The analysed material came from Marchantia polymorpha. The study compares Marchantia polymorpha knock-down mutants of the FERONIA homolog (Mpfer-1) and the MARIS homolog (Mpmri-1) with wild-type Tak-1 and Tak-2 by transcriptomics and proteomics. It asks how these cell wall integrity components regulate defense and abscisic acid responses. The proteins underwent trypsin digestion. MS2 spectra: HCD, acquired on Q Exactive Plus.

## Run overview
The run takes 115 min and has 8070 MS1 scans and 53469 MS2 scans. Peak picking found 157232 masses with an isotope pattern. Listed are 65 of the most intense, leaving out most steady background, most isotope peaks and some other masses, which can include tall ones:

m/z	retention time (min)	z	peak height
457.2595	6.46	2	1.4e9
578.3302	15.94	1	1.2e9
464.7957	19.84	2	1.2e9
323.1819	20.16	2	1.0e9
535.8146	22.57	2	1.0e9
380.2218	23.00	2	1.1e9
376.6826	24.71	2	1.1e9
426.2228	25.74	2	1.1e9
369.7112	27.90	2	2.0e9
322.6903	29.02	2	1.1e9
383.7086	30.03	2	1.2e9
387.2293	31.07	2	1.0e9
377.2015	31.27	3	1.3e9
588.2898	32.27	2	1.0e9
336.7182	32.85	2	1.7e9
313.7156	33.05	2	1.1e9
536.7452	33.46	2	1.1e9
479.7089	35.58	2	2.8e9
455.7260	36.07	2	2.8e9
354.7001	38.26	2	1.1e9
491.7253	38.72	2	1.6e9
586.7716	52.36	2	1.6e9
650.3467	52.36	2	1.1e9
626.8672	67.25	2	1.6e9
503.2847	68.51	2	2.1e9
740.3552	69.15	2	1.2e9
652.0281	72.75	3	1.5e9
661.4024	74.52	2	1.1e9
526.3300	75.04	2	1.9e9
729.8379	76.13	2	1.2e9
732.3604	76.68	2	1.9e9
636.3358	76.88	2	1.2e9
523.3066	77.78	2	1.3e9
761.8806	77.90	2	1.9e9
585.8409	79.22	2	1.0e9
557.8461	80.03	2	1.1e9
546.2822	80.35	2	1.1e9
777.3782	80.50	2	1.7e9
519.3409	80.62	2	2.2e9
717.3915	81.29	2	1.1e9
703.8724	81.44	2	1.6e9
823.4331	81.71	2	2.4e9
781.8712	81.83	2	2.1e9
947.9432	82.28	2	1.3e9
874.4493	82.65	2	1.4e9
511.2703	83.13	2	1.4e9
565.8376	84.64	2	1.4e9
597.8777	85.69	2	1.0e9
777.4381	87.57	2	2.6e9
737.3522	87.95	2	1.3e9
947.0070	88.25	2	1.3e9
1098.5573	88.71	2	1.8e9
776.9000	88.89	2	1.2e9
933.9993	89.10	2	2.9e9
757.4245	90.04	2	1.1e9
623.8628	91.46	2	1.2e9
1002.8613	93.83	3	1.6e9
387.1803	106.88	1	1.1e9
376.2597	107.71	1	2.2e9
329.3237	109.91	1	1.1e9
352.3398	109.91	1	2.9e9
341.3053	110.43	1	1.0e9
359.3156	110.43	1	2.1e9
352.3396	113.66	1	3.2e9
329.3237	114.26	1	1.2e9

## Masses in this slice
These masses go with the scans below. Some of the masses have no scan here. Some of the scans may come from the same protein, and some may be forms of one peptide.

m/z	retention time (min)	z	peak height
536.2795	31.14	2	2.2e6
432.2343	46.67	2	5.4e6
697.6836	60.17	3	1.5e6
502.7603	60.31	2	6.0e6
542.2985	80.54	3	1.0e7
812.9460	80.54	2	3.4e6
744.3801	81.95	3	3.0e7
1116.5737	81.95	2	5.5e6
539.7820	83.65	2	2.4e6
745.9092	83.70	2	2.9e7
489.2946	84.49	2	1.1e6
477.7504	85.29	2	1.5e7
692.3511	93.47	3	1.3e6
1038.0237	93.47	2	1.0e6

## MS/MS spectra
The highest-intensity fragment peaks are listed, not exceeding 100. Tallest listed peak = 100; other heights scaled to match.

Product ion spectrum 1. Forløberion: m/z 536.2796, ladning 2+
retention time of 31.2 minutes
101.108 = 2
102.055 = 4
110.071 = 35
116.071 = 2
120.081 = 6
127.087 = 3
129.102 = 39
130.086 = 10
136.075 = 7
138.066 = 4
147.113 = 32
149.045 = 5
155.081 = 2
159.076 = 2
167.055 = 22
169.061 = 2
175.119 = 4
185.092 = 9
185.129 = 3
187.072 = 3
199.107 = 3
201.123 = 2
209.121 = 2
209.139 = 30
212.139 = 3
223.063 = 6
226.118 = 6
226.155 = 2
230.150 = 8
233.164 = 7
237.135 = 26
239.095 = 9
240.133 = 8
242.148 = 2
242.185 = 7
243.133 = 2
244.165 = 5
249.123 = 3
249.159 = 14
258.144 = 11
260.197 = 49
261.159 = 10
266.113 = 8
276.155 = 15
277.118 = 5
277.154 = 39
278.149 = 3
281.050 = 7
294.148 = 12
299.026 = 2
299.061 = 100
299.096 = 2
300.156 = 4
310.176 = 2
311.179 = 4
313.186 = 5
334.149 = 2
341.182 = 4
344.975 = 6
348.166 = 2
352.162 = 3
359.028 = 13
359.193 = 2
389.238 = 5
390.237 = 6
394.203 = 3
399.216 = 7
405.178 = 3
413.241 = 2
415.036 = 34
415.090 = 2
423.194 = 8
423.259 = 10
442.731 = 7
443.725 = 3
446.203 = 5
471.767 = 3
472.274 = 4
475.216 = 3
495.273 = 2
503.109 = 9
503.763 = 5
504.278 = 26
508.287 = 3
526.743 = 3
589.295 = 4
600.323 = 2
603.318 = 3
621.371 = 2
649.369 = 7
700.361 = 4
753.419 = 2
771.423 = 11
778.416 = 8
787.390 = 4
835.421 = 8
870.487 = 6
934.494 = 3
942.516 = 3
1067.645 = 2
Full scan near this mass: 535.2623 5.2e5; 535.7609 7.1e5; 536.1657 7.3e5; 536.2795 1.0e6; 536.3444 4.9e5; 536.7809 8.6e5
ID: HVDALIEM[Oxidation]K (prob. 0.99)
Protein: Insulin degrading enzyme (MARPO_0021s0007, A0A2R6XDF0)
Labelled peaks:
m/z 129.10: y_1-H2O+
m/z 110.07: Imm-H
m/z 147.11: y_1+
m/z 209.14: a_2+
m/z 504.28: precursor-CH4SO++
m/z 237.14: b_2+
m/z 294.15: y_2+
m/z 771.42: y_7-CH4SO+
m/z 130.09: y_1-NH3+
m/z 230.15: y_2-CH4SO+
m/z 423.19: b_4+
m/z 778.42: b_7+
m/z 835.42: y_7+
m/z 649.37: b_6+
m/z 870.49: y_8-CH4SO+
m/z 277.12: y_2-NH3+
m/z 102.06: Imm-E
m/z 472.27: y_4-CH4SO+
m/z 300.16: internal DAL
m/z 934.49: y_8+
m/z 405.18: y_3-H2O+
m/z 352.16: b_3+
m/z 413.24: internal DALI
m/z 334.15: b_3-H2O+
m/z 621.37: a_6+
m/z 101.11: Imm-K
m/z 359.19: y_3-CH4SO+

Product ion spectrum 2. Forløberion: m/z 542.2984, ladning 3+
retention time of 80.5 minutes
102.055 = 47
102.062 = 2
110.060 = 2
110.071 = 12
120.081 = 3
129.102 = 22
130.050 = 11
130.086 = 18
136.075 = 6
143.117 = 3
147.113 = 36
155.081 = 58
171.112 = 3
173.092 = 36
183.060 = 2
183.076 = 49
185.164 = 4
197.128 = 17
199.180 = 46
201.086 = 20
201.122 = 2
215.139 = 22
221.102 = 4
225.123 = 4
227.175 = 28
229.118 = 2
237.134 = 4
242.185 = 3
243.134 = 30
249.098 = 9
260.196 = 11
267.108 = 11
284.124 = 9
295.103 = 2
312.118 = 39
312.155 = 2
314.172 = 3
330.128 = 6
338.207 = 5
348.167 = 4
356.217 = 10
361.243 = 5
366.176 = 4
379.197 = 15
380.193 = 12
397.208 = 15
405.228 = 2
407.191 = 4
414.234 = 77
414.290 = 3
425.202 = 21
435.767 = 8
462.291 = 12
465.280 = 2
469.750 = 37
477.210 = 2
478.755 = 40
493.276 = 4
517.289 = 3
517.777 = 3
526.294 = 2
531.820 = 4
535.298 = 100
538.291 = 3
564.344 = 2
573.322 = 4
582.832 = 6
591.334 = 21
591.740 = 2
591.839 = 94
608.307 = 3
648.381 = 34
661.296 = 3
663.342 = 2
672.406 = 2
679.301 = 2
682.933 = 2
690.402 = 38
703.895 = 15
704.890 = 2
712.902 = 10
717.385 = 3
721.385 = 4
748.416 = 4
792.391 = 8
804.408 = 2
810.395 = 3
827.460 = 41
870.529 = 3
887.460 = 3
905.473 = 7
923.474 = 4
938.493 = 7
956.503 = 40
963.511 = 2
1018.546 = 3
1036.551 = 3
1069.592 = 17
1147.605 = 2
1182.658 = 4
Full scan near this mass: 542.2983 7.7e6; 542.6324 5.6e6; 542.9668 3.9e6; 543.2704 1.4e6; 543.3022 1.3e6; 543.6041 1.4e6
ID: EAELLIEHVETTLK (prob. 0.99)
Protein: Insulin degrading enzyme (MARPO_0021s0007, A0A2R6XDF0)
Labelled peaks:
m/z 535.30: y_9++
m/z 591.84: y_10++
m/z 414.23: y_7++
m/z 183.08: b_2-H2O+
m/z 102.06: a_1+
m/z 199.18: internal LL-CO
m/z 827.46: y_7+
m/z 478.76: y_8++
m/z 956.50: y_8+
m/z 312.12: b_3-H2O+
m/z 690.40: y_6+
m/z 469.75: y_8-H2O++
m/z 173.09: a_2+
m/z 147.11: y_1+
m/z 648.38: y_11++
m/z 243.13: internal EL
m/z 227.18: internal LL
m/z 215.14: internal TL
m/z 129.10: y_1-H2O+
m/z 591.33: y_5+
m/z 425.20: b_4-H2O+
m/z 201.09: b_2+
m/z 130.09: y_1-NH3+
m/z 197.13: internal TL-H2O
m/z 1069.59: y_9+
m/z 703.90: y_12-H2O++
m/z 462.29: y_4+
m/z 380.19: internal IEH
m/z 110.07: Imm-H
m/z 260.20: y_2+
m/z 267.11: internal EH
m/z 712.90: y_12++
m/z 356.22: internal ELL
m/z 249.10: internal EH-H2O
m/z 938.49: y_8-H2O+
m/z 330.13: b_3+
m/z 582.83: y_10-H2O++
m/z 338.21: internal ELL-H2O
m/z 361.24: y_3+
m/z 225.12: internal EL-H2O
m/z 493.28: internal LIEH
m/z 237.13: internal HV
m/z 366.18: internal EHV
m/z 573.32: y_5-H2O+
m/z 748.42: y_13++
m/z 348.17: internal EHV-H2O
m/z 314.17: internal AEL
m/z 538.29: b_5-H2O+
m/z 517.78: b_9++
m/z 242.19: y_2-H2O+
m/z 405.23: y_7-H2O++
m/z 201.12: internal VE-CO
m/z 526.29: y_9-H2O++
m/z 229.12: internal VE

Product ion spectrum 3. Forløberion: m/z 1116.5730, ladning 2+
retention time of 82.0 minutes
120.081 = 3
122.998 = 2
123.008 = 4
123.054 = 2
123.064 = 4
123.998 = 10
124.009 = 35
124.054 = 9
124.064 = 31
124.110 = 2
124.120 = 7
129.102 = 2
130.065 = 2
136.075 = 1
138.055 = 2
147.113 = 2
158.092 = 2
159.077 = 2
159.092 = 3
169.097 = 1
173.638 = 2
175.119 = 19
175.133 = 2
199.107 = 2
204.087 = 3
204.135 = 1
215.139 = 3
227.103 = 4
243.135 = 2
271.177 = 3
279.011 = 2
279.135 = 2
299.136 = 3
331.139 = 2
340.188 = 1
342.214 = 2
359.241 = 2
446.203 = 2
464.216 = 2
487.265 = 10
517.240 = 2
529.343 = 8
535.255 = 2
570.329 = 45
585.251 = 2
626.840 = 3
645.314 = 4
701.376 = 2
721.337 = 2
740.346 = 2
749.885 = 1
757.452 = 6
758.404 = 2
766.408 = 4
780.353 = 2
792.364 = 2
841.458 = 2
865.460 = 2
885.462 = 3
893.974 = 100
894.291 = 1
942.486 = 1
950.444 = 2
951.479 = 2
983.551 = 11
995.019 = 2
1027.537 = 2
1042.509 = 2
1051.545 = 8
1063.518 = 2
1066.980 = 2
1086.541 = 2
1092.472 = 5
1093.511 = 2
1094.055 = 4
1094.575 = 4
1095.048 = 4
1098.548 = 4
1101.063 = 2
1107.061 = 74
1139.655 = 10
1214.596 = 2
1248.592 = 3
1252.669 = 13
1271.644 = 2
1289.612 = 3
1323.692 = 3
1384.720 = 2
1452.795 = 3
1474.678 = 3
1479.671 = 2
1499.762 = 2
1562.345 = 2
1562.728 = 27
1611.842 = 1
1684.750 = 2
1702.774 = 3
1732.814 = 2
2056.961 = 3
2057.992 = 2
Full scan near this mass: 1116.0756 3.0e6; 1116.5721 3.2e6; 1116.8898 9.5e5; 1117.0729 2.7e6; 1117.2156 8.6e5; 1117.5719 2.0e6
ID: EISDGTLNFDRPEVEVAALR selected as M+1 (prob. 0.99)
Protein: Insulin degrading enzyme (MARPO_0021s0007, A0A2R6XDF0)
Labelled peaks:
m/z 893.97: y_16++
m/z 1107.06: precursor-H2O++
m/z 570.33: y_10++
m/z 175.12: y_1+
m/z 983.55: y_9+
m/z 1139.66: y_10+
m/z 529.34: y_5+
m/z 1051.55: y_19++
m/z 757.45: y_7+
m/z 1092.47: b_10+
m/z 227.10: internal PE
m/z 1702.77: b_15+
m/z 1474.68: b_13+
m/z 1248.59: b_11+
m/z 885.46: y_16-NH3++
m/z 271.18: y_2-NH3+
m/z 120.08: Imm-F
m/z 215.14: a_2+
m/z 951.48: y_17++
m/z 701.38: y_12++
m/z 995.02: y_18++
m/z 359.24: y_3+
m/z 1384.72: y_12-NH3+
m/z 865.46: y_15++
m/z 243.14: b_2+
m/z 159.08: internal GT
m/z 342.21: y_3-NH3+
m/z 158.09: y_1-NH3+
m/z 199.11: internal PE-CO
m/z 758.40: y_13++
m/z 1684.75: b_15-H2O+
m/z 585.25: b_6-H2O+
m/z 749.89: y_13-NH3++
m/z 942.49: y_17-H2O++
m/z 1611.84: y_14-NH3+

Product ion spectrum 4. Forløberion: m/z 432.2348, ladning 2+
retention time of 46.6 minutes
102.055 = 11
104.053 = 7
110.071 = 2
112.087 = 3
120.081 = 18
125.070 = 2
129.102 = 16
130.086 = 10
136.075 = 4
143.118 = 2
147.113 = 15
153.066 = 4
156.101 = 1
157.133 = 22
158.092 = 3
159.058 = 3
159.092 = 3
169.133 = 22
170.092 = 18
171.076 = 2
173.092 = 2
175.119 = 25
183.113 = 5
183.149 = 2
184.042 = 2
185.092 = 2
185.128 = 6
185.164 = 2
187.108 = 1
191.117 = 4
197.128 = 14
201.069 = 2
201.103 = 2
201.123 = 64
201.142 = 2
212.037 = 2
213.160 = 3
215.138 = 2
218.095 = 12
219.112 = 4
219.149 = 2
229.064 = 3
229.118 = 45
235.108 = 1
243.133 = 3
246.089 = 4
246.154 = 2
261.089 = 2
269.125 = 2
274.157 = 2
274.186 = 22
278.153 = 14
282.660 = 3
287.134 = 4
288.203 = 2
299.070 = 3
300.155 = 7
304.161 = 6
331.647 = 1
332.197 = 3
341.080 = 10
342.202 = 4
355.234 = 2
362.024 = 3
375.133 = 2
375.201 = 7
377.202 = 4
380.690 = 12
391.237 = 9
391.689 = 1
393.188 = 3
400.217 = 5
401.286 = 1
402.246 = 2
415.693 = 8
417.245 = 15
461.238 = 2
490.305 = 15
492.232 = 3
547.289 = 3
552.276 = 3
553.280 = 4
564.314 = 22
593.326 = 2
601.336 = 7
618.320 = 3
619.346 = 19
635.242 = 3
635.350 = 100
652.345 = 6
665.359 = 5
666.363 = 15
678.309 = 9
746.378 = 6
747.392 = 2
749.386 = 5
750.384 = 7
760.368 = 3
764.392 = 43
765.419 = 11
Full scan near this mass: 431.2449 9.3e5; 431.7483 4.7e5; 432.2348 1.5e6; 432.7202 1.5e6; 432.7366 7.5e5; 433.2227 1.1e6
ID: VEAFLER (prob. 0.95)
Protein: Insulin degrading enzyme (MARPO_0021s0007, A0A2R6XDF0)
Labelled peaks:
m/z 635.35: y_5+
m/z 201.12: a_2+
m/z 229.12: b_2+
m/z 764.39: y_6+
m/z 175.12: y_1+
m/z 564.31: y_4+
m/z 120.08: Imm-F
m/z 417.25: y_3+
m/z 102.06: Imm-E
m/z 300.16: b_3+
m/z 304.16: y_2+
m/z 746.38: y_6-H2O+
m/z 400.22: y_3-NH3+
m/z 287.13: y_2-NH3+
m/z 191.12: internal AF-CO
m/z 219.11: internal AF
m/z 282.66: y_4++
m/z 112.09: Imm-R-NH3
m/z 547.29: y_4-NH3+
m/z 243.13: internal LE
m/z 332.20: internal AFL
m/z 158.09: y_1-NH3+
m/z 618.32: y_5-NH3+
m/z 215.14: internal LE-CO
m/z 461.24: internal EAFL
Likely interfering peptide: NMEVLMK [z=2] - y_1+ 147.11, b_2+ 246.09, y_2+ 278.15, b_3+ 375.13, y_3+ 391.24, y_4+ 490.31, y_5+ 619.35, y_6+ 750.38

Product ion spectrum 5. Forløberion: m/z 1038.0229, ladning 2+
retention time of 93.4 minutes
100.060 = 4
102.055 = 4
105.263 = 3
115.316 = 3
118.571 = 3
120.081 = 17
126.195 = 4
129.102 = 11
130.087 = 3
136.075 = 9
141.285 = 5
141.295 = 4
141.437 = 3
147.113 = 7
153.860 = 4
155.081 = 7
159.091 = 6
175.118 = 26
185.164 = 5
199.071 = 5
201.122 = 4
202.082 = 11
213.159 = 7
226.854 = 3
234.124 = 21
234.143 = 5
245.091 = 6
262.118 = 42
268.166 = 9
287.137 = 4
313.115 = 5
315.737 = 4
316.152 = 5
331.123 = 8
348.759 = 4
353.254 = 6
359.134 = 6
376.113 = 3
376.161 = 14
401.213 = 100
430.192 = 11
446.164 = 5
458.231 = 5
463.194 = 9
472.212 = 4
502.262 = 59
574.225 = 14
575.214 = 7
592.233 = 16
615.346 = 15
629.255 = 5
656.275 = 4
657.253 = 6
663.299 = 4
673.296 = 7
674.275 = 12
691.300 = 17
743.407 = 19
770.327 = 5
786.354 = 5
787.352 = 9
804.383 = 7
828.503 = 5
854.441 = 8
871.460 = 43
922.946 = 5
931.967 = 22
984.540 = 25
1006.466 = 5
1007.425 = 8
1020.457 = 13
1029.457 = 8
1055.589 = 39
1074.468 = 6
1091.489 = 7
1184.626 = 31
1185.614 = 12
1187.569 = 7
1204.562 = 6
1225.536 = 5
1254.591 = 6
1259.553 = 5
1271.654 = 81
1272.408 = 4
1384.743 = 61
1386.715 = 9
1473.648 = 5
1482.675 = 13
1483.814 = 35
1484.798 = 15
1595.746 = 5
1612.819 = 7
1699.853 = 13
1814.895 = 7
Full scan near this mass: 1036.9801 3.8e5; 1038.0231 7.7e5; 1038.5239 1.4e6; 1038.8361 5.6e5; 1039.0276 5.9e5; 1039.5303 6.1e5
ID: NFNSEVLSEAIQQLTPER (prob. 0.99)
Protein: Insulin degrading enzyme (MARPO_0021s0007, A0A2R6XDF0)
Labelled peaks:
m/z 401.21: y_3+
m/z 1271.65: y_11+
m/z 1384.74: y_12+
m/z 502.26: y_4+
m/z 871.46: y_7+
m/z 262.12: b_2+
m/z 1055.59: y_9+
m/z 1483.81: y_13+
m/z 1184.63: y_10+
m/z 175.12: y_1+
m/z 984.54: y_8+
m/z 234.12: a_2+
m/z 743.41: y_6+
m/z 691.30: b_6+
m/z 120.08: Imm-F
m/z 592.23: b_5+
m/z 615.35: y_5+
m/z 574.23: b_5-H2O+
m/z 376.16: b_3+
m/z 1699.85: y_15+
m/z 1020.46: b_9+
m/z 674.28: b_6-NH3+
m/z 202.08: internal NS
m/z 430.19: internal NSEV
m/z 787.35: b_7-NH3+
m/z 463.19: b_4+
m/z 854.44: y_7-NH3+
m/z 331.12: internal NSE
m/z 673.30: b_6-H2O+
m/z 1091.49: b_10+
m/z 804.38: b_7+
m/z 575.21: b_5-NH3+
m/z 1187.57: b_11-NH3+
m/z 213.16: internal VL
m/z 1074.47: b_10-NH3+
m/z 359.13: b_3-NH3+
m/z 245.09: b_2-NH3+
m/z 1204.56: b_11+
m/z 446.16: b_4-NH3+
m/z 316.15: internal SEV
m/z 313.12: internal NSE-H2O
m/z 185.16: internal VL-CO
m/z 287.14: y_2-NH3+
m/z 201.12: internal LS
m/z 102.06: Imm-E

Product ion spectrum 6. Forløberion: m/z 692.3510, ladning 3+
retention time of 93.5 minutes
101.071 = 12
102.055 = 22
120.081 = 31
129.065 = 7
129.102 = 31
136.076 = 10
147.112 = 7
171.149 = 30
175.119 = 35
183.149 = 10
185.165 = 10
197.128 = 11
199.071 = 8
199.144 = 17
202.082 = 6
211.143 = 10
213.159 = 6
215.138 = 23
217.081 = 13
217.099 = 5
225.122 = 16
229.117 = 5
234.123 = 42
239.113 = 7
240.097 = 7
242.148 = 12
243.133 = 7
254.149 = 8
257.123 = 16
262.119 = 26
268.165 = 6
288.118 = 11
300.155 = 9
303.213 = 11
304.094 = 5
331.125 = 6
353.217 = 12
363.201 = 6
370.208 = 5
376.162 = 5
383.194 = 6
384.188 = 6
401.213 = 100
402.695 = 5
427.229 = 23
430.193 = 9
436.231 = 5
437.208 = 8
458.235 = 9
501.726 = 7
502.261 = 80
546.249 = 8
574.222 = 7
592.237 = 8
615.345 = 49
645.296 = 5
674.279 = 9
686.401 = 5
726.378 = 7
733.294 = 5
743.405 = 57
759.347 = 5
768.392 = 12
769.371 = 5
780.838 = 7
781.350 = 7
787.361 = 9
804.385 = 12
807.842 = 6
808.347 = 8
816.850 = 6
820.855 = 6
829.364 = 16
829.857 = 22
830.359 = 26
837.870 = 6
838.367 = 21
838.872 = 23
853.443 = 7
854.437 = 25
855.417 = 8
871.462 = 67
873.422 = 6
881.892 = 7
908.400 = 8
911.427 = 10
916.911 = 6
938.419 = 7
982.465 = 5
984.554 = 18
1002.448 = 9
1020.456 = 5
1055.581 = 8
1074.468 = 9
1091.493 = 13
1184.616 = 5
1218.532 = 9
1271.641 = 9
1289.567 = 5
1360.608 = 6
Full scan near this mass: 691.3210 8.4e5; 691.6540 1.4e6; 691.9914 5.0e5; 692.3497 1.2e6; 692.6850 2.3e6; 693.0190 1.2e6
Same neutral mass as scan 5, at another charge and at about the same time. The peaks in common include that scan's y_4+, y_5+, y_6+, y_7+, y_8+, y_9+, y_10+ and y_11+.
ID: NFNSEVLSEAIQQLTPER (prob. 0.99)
Protein: Insulin degrading enzyme (MARPO_0021s0007, A0A2R6XDF0)
Labelled peaks:
m/z 401.21: y_3+
m/z 502.26: y_4+
m/z 871.46: y_7+
m/z 743.41: y_6+
m/z 615.35: y_5+
m/z 234.12: a_2+
m/z 175.12: y_1+
m/z 120.08: Imm-F
m/z 262.12: b_2+
m/z 854.44: y_7-NH3+
m/z 427.23: y_7-H2O++
m/z 215.14: internal LT
m/z 102.06: Imm-E
m/z 984.55: y_8+
m/z 257.12: internal QQ
m/z 217.08: internal SE
m/z 1091.49: b_10+
m/z 101.07: Imm-Q
m/z 804.39: b_7+
m/z 242.15: internal IQ
m/z 197.13: internal LT-H2O
m/z 288.12: internal SEA
m/z 185.17: internal VL-CO
m/z 1002.45: b_9-H2O+
m/z 430.19: internal NSEV
m/z 1271.64: y_11+
m/z 674.28: b_6-NH3+
m/z 787.36: b_7-NH3+
m/z 1074.47: b_10-NH3+
m/z 199.07: internal SE-H2O
m/z 1055.58: y_9+
m/z 592.24: b_5+
m/z 726.38: y_6-NH3+
m/z 853.44: y_7-H2O+
m/z 574.22: b_5-H2O+
m/z 213.16: internal VL
m/z 331.13: internal NSE
m/z 384.19: y_3-NH3+
m/z 202.08: internal NS
m/z 873.42: b_8-H2O+
m/z 363.20: y_6-H2O++
m/z 436.23: y_7++
m/z 1184.62: y_10+
m/z 376.16: b_3+
m/z 1020.46: b_9+
m/z 229.12: internal EV
m/z 370.21: internal IQQ

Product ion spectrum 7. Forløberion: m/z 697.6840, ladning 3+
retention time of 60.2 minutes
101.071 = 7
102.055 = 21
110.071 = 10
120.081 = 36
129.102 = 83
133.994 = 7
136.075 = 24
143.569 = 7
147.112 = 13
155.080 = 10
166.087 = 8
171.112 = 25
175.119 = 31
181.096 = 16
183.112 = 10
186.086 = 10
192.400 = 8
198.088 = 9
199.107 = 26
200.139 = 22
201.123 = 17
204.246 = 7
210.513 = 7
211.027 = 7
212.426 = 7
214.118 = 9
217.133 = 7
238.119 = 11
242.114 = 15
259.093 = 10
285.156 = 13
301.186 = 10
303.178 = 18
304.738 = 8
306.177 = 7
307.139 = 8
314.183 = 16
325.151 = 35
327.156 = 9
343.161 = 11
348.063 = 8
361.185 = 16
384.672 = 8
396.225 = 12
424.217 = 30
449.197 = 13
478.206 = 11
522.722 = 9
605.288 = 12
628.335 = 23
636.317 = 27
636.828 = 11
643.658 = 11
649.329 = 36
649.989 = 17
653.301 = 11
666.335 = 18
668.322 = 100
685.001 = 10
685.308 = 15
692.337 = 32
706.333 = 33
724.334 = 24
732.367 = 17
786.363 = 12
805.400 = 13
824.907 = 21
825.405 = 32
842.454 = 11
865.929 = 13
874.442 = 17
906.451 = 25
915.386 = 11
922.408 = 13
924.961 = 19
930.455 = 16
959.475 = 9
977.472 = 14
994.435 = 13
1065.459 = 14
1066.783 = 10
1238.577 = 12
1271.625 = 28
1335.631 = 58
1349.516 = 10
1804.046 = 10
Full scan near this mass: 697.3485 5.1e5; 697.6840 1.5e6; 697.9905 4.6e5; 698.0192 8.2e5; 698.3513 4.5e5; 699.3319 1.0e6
ID: SGPTVNAKPPFSSQLM[Oxidation]EQR selected as M+1 (prob. 0.99)
Protein: Insulin degrading enzyme (MARPO_0021s0007, A0A2R6XDF0)
Labelled peaks:
m/z 668.32: y_11++
m/z 1335.63: y_11+
m/z 120.08: Imm-F
m/z 649.33: y_17+++
m/z 325.15: b_4-H2O+
m/z 692.34: y_5+
m/z 825.41: y_14++ isotope
m/z 175.12: y_1+
m/z 424.22: b_5-H2O+
m/z 636.32: y_11-CH4SO++
m/z 628.34: y_5-CH4SO+
m/z 102.06: Imm-E
m/z 824.91: y_14++
m/z 924.96: y_16++
m/z 303.18: y_2+
m/z 874.44: y_15++
m/z 732.37: y_12++
m/z 314.18: internal NAK
m/z 930.46: y_8-CH4SO+
m/z 242.11: b_3+
m/z 285.16: internal VNA
m/z 865.93: y_15-NH3++
m/z 1238.58: y_10+
m/z 343.16: b_4+
m/z 214.12: a_3+
m/z 101.07: Imm-Q

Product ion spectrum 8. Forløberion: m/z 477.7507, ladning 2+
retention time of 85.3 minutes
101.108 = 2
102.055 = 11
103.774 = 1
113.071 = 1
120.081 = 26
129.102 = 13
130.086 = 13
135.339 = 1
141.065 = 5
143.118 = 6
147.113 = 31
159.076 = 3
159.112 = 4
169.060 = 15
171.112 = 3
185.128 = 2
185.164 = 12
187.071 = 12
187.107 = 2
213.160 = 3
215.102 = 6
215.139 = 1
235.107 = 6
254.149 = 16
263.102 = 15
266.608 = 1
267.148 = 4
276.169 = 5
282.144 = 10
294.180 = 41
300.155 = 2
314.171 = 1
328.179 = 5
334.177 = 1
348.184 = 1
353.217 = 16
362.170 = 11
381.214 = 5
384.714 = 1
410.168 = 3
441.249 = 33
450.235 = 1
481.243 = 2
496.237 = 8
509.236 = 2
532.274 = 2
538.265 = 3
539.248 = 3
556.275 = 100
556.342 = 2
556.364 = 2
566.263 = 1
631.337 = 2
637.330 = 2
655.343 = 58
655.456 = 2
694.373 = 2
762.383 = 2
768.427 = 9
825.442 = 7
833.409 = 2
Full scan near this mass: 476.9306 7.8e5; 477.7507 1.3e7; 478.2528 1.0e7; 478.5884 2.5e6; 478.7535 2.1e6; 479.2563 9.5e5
ID: EGLVDFFK (prob. 0.99)
Protein: Insulin degrading enzyme (MARPO_0021s0007, A0A2R6XDF0)
Labelled peaks:
m/z 556.28: y_4+
m/z 655.34: y_5+
m/z 294.18: y_2+
m/z 441.25: y_3+
m/z 147.11: y_1+
m/z 120.08: Imm-F
m/z 169.06: b_2-H2O+
m/z 263.10: internal DF
m/z 129.10: y_1-H2O+
m/z 130.09: y_1-NH3+
m/z 187.07: b_2+
m/z 185.16: internal LV-CO
m/z 102.06: a_1+
m/z 362.17: internal VDF
m/z 282.14: b_3-H2O+
m/z 768.43: y_6+
m/z 496.24: b_5-H2O+
m/z 825.44: y_7+
m/z 215.10: internal VD
m/z 235.11: internal DF-CO
m/z 143.12: internal GL-CO
m/z 381.21: b_4-H2O+
m/z 276.17: y_2-H2O+
m/z 410.17: internal DFF
m/z 213.16: internal LV
m/z 159.08: a_2+
m/z 538.27: y_4-H2O+
m/z 171.11: internal GL
m/z 539.25: y_4-NH3+
m/z 187.11: internal VD-CO
m/z 509.24: internal VDFF
m/z 637.33: y_5-H2O+
m/z 300.16: b_3+
m/z 101.11: Imm-K
m/z 384.71: y_6++

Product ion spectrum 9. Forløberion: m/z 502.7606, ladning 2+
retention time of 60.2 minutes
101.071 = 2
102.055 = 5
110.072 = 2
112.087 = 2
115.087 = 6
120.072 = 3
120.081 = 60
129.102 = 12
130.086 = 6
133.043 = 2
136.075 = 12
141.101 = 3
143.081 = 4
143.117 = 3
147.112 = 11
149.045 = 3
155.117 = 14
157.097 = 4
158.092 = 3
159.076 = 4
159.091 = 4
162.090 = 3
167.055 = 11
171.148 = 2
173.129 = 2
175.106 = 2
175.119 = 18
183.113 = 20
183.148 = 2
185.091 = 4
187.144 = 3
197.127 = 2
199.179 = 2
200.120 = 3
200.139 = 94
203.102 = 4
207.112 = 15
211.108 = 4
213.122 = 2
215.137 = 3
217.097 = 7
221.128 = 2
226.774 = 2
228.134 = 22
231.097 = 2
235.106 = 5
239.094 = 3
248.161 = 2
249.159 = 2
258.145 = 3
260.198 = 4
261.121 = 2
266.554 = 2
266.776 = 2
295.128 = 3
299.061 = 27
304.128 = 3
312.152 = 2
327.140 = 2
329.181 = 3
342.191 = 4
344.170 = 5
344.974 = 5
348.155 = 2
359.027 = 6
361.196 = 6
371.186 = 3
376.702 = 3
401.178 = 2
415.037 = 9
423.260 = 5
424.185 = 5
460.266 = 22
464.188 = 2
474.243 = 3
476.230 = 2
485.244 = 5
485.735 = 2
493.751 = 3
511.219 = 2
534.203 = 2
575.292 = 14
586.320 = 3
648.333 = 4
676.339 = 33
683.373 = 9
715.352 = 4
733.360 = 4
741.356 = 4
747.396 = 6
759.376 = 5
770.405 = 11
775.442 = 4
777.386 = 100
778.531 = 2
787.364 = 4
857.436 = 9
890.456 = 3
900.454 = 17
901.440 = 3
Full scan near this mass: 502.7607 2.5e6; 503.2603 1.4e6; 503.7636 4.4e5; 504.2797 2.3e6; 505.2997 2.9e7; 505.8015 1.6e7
ID: NLTTDVWR (prob. 0.99)
Protein: Insulin degrading enzyme (MARPO_0021s0007, A0A2R6XDF0)
Labelled peaks:
m/z 777.39: y_6+
m/z 200.14: a_2+
m/z 676.34: y_5+
m/z 460.27: y_3+
m/z 228.13: b_2+
m/z 175.12: y_1+
m/z 575.29: y_4+
m/z 361.20: y_2+
m/z 344.17: y_2-NH3+
m/z 759.38: y_6-H2O+
m/z 185.09: internal TT-H2O
m/z 211.11: b_2-NH3+
m/z 203.10: internal TT
m/z 159.09: Imm-W
m/z 329.18: b_3+
m/z 493.75: precursor-H2O++
m/z 187.14: internal LT-CO
m/z 215.14: internal LT
m/z 158.09: y_1-NH3+
m/z 197.13: internal LT-H2O
m/z 175.11: internal TT-CO
m/z 312.15: b_3-NH3+
m/z 112.09: Imm-R-NH3
m/z 401.18: internal DVW

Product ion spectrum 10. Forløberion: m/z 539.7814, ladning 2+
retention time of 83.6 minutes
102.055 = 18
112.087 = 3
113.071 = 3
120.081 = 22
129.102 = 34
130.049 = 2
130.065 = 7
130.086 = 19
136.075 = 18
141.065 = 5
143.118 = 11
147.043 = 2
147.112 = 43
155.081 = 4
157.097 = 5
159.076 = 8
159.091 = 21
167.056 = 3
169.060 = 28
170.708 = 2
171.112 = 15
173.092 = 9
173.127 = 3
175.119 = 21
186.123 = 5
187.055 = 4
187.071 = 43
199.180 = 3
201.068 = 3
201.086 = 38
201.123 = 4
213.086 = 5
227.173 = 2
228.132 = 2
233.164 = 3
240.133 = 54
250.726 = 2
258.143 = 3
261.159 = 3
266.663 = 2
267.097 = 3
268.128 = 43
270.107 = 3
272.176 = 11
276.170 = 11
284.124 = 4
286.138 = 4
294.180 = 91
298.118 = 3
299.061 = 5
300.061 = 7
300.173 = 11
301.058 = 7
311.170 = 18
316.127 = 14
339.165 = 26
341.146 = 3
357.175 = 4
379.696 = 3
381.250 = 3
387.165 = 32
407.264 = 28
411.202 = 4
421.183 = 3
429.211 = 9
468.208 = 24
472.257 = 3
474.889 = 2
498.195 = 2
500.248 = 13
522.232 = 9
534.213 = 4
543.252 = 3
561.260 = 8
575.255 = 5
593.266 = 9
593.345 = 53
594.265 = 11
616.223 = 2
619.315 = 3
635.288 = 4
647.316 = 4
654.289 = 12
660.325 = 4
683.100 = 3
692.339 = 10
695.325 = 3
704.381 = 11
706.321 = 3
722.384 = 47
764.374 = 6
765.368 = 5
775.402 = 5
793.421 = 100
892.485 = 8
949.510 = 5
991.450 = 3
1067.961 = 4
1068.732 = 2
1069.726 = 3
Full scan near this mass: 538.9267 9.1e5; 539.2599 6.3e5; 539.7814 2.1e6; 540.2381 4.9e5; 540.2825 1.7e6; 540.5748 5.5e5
ID: EGVAEWIFK (prob. 0.99)
Protein: Insulin degrading enzyme (MARPO_0021s0007, A0A2R6XDF0)
Labelled peaks:
m/z 793.42: y_6+
m/z 294.18: y_2+
m/z 593.35: y_4+
m/z 722.38: y_5+
m/z 268.13: b_3-H2O+
m/z 187.07: b_2+
m/z 147.11: y_1+
m/z 201.09: internal AE
m/z 129.10: y_1-H2O+
m/z 387.17: internal AEW
m/z 407.26: y_3+
m/z 169.06: b_2-H2O+
m/z 339.17: b_4-H2O+
m/z 468.21: b_5-H2O+
m/z 120.08: Imm-F
m/z 159.09: Imm-W
m/z 130.09: y_1-NH3+
m/z 102.06: a_1+
m/z 171.11: internal VA
m/z 316.13: internal EW
m/z 500.25: internal AEWI
m/z 654.29: b_6-H2O+
m/z 276.17: y_2-H2O+
m/z 143.12: internal VA-CO
m/z 173.09: internal AE-CO
m/z 429.21: internal EWI
m/z 159.08: a_2+
m/z 892.49: y_7+
m/z 949.51: y_8+
m/z 157.10: internal GV
m/z 411.20: internal EWI-H2O
m/z 286.14: b_3+
m/z 357.18: b_4+
m/z 298.12: internal EW-H2O
m/z 233.16: internal IF-CO
m/z 258.14: a_3+
m/z 261.16: internal IF
m/z 228.13: internal GVA

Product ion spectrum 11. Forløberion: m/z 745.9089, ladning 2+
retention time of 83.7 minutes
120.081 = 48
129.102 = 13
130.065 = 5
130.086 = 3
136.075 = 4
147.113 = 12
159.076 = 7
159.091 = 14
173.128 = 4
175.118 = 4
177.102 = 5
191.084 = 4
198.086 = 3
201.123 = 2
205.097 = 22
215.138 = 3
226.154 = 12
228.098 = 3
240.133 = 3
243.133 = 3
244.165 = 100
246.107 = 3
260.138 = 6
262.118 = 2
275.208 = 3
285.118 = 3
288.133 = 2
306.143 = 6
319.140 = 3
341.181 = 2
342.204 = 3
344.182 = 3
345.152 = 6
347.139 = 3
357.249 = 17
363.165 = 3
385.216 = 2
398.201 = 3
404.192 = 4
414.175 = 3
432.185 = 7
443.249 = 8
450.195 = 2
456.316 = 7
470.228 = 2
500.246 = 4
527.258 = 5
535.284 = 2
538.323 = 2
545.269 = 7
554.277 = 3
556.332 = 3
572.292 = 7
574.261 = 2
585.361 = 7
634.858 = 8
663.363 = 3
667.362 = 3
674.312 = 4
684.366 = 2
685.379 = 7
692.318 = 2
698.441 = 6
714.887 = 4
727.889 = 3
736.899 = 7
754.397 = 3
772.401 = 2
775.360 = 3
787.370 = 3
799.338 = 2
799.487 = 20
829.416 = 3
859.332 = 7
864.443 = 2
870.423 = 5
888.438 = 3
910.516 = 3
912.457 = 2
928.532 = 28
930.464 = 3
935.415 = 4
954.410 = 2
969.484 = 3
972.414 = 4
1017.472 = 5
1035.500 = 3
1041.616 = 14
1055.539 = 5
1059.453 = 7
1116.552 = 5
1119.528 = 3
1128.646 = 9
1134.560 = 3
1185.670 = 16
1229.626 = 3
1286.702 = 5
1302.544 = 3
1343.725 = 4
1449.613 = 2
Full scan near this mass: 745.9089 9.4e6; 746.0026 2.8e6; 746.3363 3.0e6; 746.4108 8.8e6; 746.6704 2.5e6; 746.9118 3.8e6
ID: FGTGSLETLEVIPK (prob. 0.99)
Protein: Insulin degrading enzyme (MARPO_0021s0007, A0A2R6XDF0)
Labelled peaks:
m/z 244.17: y_2+
m/z 120.08: Imm-F
m/z 928.53: y_8+
m/z 205.10: b_2+
m/z 799.49: y_7+
m/z 357.25: y_3+
m/z 1185.67: y_11+
m/z 1041.62: y_9+
m/z 129.10: y_1-H2O+
m/z 147.11: y_1+
m/z 226.15: y_2-H2O+
m/z 1128.65: y_10+
m/z 634.86: y_12-H2O++
m/z 443.25: internal TLEV
m/z 456.32: y_4+
m/z 736.90: precursor-H2O++
m/z 432.19: b_5-H2O+
m/z 159.08: internal GT
m/z 585.36: y_5+
m/z 545.27: b_6-H2O+
m/z 698.44: y_6+
m/z 306.14: b_3+
m/z 345.15: b_4-H2O+
m/z 1116.55: b_11-H2O+
m/z 1286.70: y_12+
m/z 177.10: a_2+
m/z 1017.47: b_10-H2O+
m/z 1343.73: y_13+
m/z 173.13: internal SL-CO
m/z 674.31: b_7-H2O+
m/z 243.13: internal LE
m/z 910.52: y_8-H2O+
m/z 1229.63: b_12-H2O+
m/z 663.36: y_13-H2O++
m/z 344.18: internal LET
m/z 363.17: b_4+
m/z 888.44: b_9-H2O+
m/z 775.36: b_8-H2O+
m/z 228.10: internal TGS-H2O
m/z 1134.56: b_11+
m/z 130.09: y_1-NH3+
m/z 1035.50: b_10+
m/z 215.14: internal TL
m/z 246.11: internal TGS
m/z 288.13: b_3-H2O+
m/z 201.12: internal SL
m/z 692.32: b_7+
m/z 450.20: b_5+

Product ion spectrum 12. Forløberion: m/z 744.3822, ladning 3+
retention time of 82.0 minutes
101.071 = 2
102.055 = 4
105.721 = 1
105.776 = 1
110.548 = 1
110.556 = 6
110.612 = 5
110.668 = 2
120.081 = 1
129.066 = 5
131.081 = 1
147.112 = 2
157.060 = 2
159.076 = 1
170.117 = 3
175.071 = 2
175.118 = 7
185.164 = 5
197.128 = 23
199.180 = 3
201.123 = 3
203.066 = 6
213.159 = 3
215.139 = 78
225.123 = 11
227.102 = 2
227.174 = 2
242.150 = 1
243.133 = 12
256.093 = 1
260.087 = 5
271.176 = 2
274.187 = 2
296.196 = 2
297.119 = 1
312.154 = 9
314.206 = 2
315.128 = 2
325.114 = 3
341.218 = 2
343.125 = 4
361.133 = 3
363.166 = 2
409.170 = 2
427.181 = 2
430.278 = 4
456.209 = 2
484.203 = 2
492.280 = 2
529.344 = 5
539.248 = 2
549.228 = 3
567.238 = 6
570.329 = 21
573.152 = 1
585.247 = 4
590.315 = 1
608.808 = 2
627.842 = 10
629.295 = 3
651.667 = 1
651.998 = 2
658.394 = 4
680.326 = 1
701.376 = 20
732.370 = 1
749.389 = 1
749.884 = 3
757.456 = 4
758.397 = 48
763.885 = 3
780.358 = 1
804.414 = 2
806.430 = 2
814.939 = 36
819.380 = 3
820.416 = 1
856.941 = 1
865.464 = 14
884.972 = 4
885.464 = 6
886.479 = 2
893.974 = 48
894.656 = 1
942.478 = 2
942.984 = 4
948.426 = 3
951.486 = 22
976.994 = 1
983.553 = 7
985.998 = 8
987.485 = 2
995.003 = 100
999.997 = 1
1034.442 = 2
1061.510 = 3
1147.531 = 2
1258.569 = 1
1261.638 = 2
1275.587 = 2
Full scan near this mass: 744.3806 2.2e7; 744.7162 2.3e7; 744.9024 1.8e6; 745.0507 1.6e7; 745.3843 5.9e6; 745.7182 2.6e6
ID: EISDGTLNFDRPEVEVAALR (prob. 0.99)
Protein: Insulin degrading enzyme (MARPO_0021s0007, A0A2R6XDF0)
Labelled peaks:
m/z 995.00: y_18++
m/z 215.14: a_2+
m/z 893.97: y_16++
m/z 758.40: y_13++
m/z 814.94: y_14++
m/z 951.49: y_17++
m/z 570.33: y_10++
m/z 701.38: y_12++
m/z 865.46: y_15++
m/z 243.13: b_2+
m/z 225.12: b_2-H2O+
m/z 627.84: y_11++
m/z 312.15: b_3-H2O+
m/z 986.00: y_18-H2O++
m/z 983.55: y_9+
m/z 175.12: y_1+
m/z 203.07: internal SD
m/z 885.46: y_16-NH3++
m/z 260.09: internal SDG
m/z 529.34: y_5+
m/z 430.28: y_4+
m/z 102.06: a_1+
m/z 585.25: b_6-H2O+
m/z 757.46: y_7+
m/z 942.98: y_17-H2O++ isotope
m/z 884.97: y_16-H2O++
m/z 749.88: y_13-NH3++
m/z 201.12: internal IS
m/z 361.13: internal SDGT
m/z 427.18: b_4-H2O+
m/z 806.43: y_14-NH3++
m/z 227.10: internal PE
m/z 175.07: internal SD-CO
m/z 942.48: y_17-H2O++
m/z 492.28: y_9++
m/z 484.20: b_5-H2O+
m/z 271.18: y_2-NH3+
m/z 120.08: Imm-F
m/z 749.39: y_13-H2O++
m/z 159.08: internal GT
m/z 131.08: internal GT-CO
m/z 242.15: internal VAA

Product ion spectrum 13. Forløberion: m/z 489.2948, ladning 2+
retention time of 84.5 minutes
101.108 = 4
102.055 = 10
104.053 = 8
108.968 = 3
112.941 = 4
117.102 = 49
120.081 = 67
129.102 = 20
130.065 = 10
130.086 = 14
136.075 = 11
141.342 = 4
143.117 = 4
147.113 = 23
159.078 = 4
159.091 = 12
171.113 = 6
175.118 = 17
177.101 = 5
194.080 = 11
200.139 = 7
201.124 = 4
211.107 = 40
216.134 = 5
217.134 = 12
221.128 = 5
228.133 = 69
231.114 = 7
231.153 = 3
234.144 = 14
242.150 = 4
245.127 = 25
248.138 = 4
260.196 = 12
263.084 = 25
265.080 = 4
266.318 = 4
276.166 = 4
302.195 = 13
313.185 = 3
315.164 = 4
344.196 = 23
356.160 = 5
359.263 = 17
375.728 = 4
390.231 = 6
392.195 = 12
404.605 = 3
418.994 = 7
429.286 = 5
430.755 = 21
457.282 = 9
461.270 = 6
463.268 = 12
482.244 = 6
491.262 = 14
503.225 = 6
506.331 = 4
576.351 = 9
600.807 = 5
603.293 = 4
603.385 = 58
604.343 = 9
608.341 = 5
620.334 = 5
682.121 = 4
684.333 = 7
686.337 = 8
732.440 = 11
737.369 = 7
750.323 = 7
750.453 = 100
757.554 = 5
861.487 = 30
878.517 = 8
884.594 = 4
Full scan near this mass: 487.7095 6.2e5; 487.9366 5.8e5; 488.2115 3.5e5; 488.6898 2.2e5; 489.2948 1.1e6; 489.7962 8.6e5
ID: VQFPFVLK (prob. 0.99)
Protein: Insulin degrading enzyme (MARPO_0021s0007, A0A2R6XDF0)
Labelled peaks:
m/z 750.45: y_6+
m/z 228.13: b_2+
m/z 120.08: Imm-F
m/z 603.39: y_5+
m/z 211.11: b_2-NH3+
m/z 861.49: y_7-NH3+
m/z 245.13: internal FP
m/z 344.20: internal PFV
m/z 147.11: y_1+
m/z 129.10: y_1-H2O+
m/z 359.26: y_3+
m/z 130.09: y_1-NH3+
m/z 491.26: internal FPFV
m/z 302.20: y_5++
m/z 260.20: y_2+
m/z 217.13: internal FP-CO
m/z 392.20: internal FPF
m/z 457.28: internal PFVL
m/z 878.52: y_7+
m/z 200.14: a_2+
m/z 375.73: y_6++
m/z 101.11: Imm-K
m/z 506.33: y_4+

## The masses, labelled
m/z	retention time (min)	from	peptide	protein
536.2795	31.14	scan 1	HVDALIEM[Oxidation]K	Insulin degrading enzyme (A0A2R6XDF0)
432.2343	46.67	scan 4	VEAFLER	Insulin degrading enzyme (A0A2R6XDF0)
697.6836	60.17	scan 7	SGPTVNAKPPFSSQLM[Oxidation]EQR selected as M+1	Insulin degrading enzyme (A0A2R6XDF0)
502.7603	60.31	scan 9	NLTTDVWR	Insulin degrading enzyme (A0A2R6XDF0)
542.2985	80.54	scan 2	EAELLIEHVETTLK	Insulin degrading enzyme (A0A2R6XDF0)
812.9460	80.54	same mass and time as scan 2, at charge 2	EAELLIEHVETTLK	Insulin degrading enzyme (A0A2R6XDF0)
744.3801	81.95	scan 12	EISDGTLNFDRPEVEVAALR	Insulin degrading enzyme (A0A2R6XDF0)
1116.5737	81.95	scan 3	EISDGTLNFDRPEVEVAALR selected as M+1	Insulin degrading enzyme (A0A2R6XDF0)
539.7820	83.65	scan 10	EGVAEWIFK	Insulin degrading enzyme (A0A2R6XDF0)
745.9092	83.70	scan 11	FGTGSLETLEVIPK	Insulin degrading enzyme (A0A2R6XDF0)
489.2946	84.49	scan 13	VQFPFVLK	Insulin degrading enzyme (A0A2R6XDF0)
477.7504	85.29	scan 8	EGLVDFFK	Insulin degrading enzyme (A0A2R6XDF0)
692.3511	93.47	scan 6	NFNSEVLSEAIQQLTPER	Insulin degrading enzyme (A0A2R6XDF0)
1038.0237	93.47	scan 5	NFNSEVLSEAIQQLTPER	Insulin degrading enzyme (A0A2R6XDF0)

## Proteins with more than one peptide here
- Scans 1, 2, 3, 4, 5, 6, 7, 8, 9, 10, 11, 12 and 13: 11 peptides of Insulin degrading enzyme (MARPO_0021s0007, A0A2R6XDF0). These scans cover residues 166-173, 191-204, 377-385, 431-448, 518-525, 710-742, 841-847, 863-871, 888-907 and 912-919 of its 1013 residues.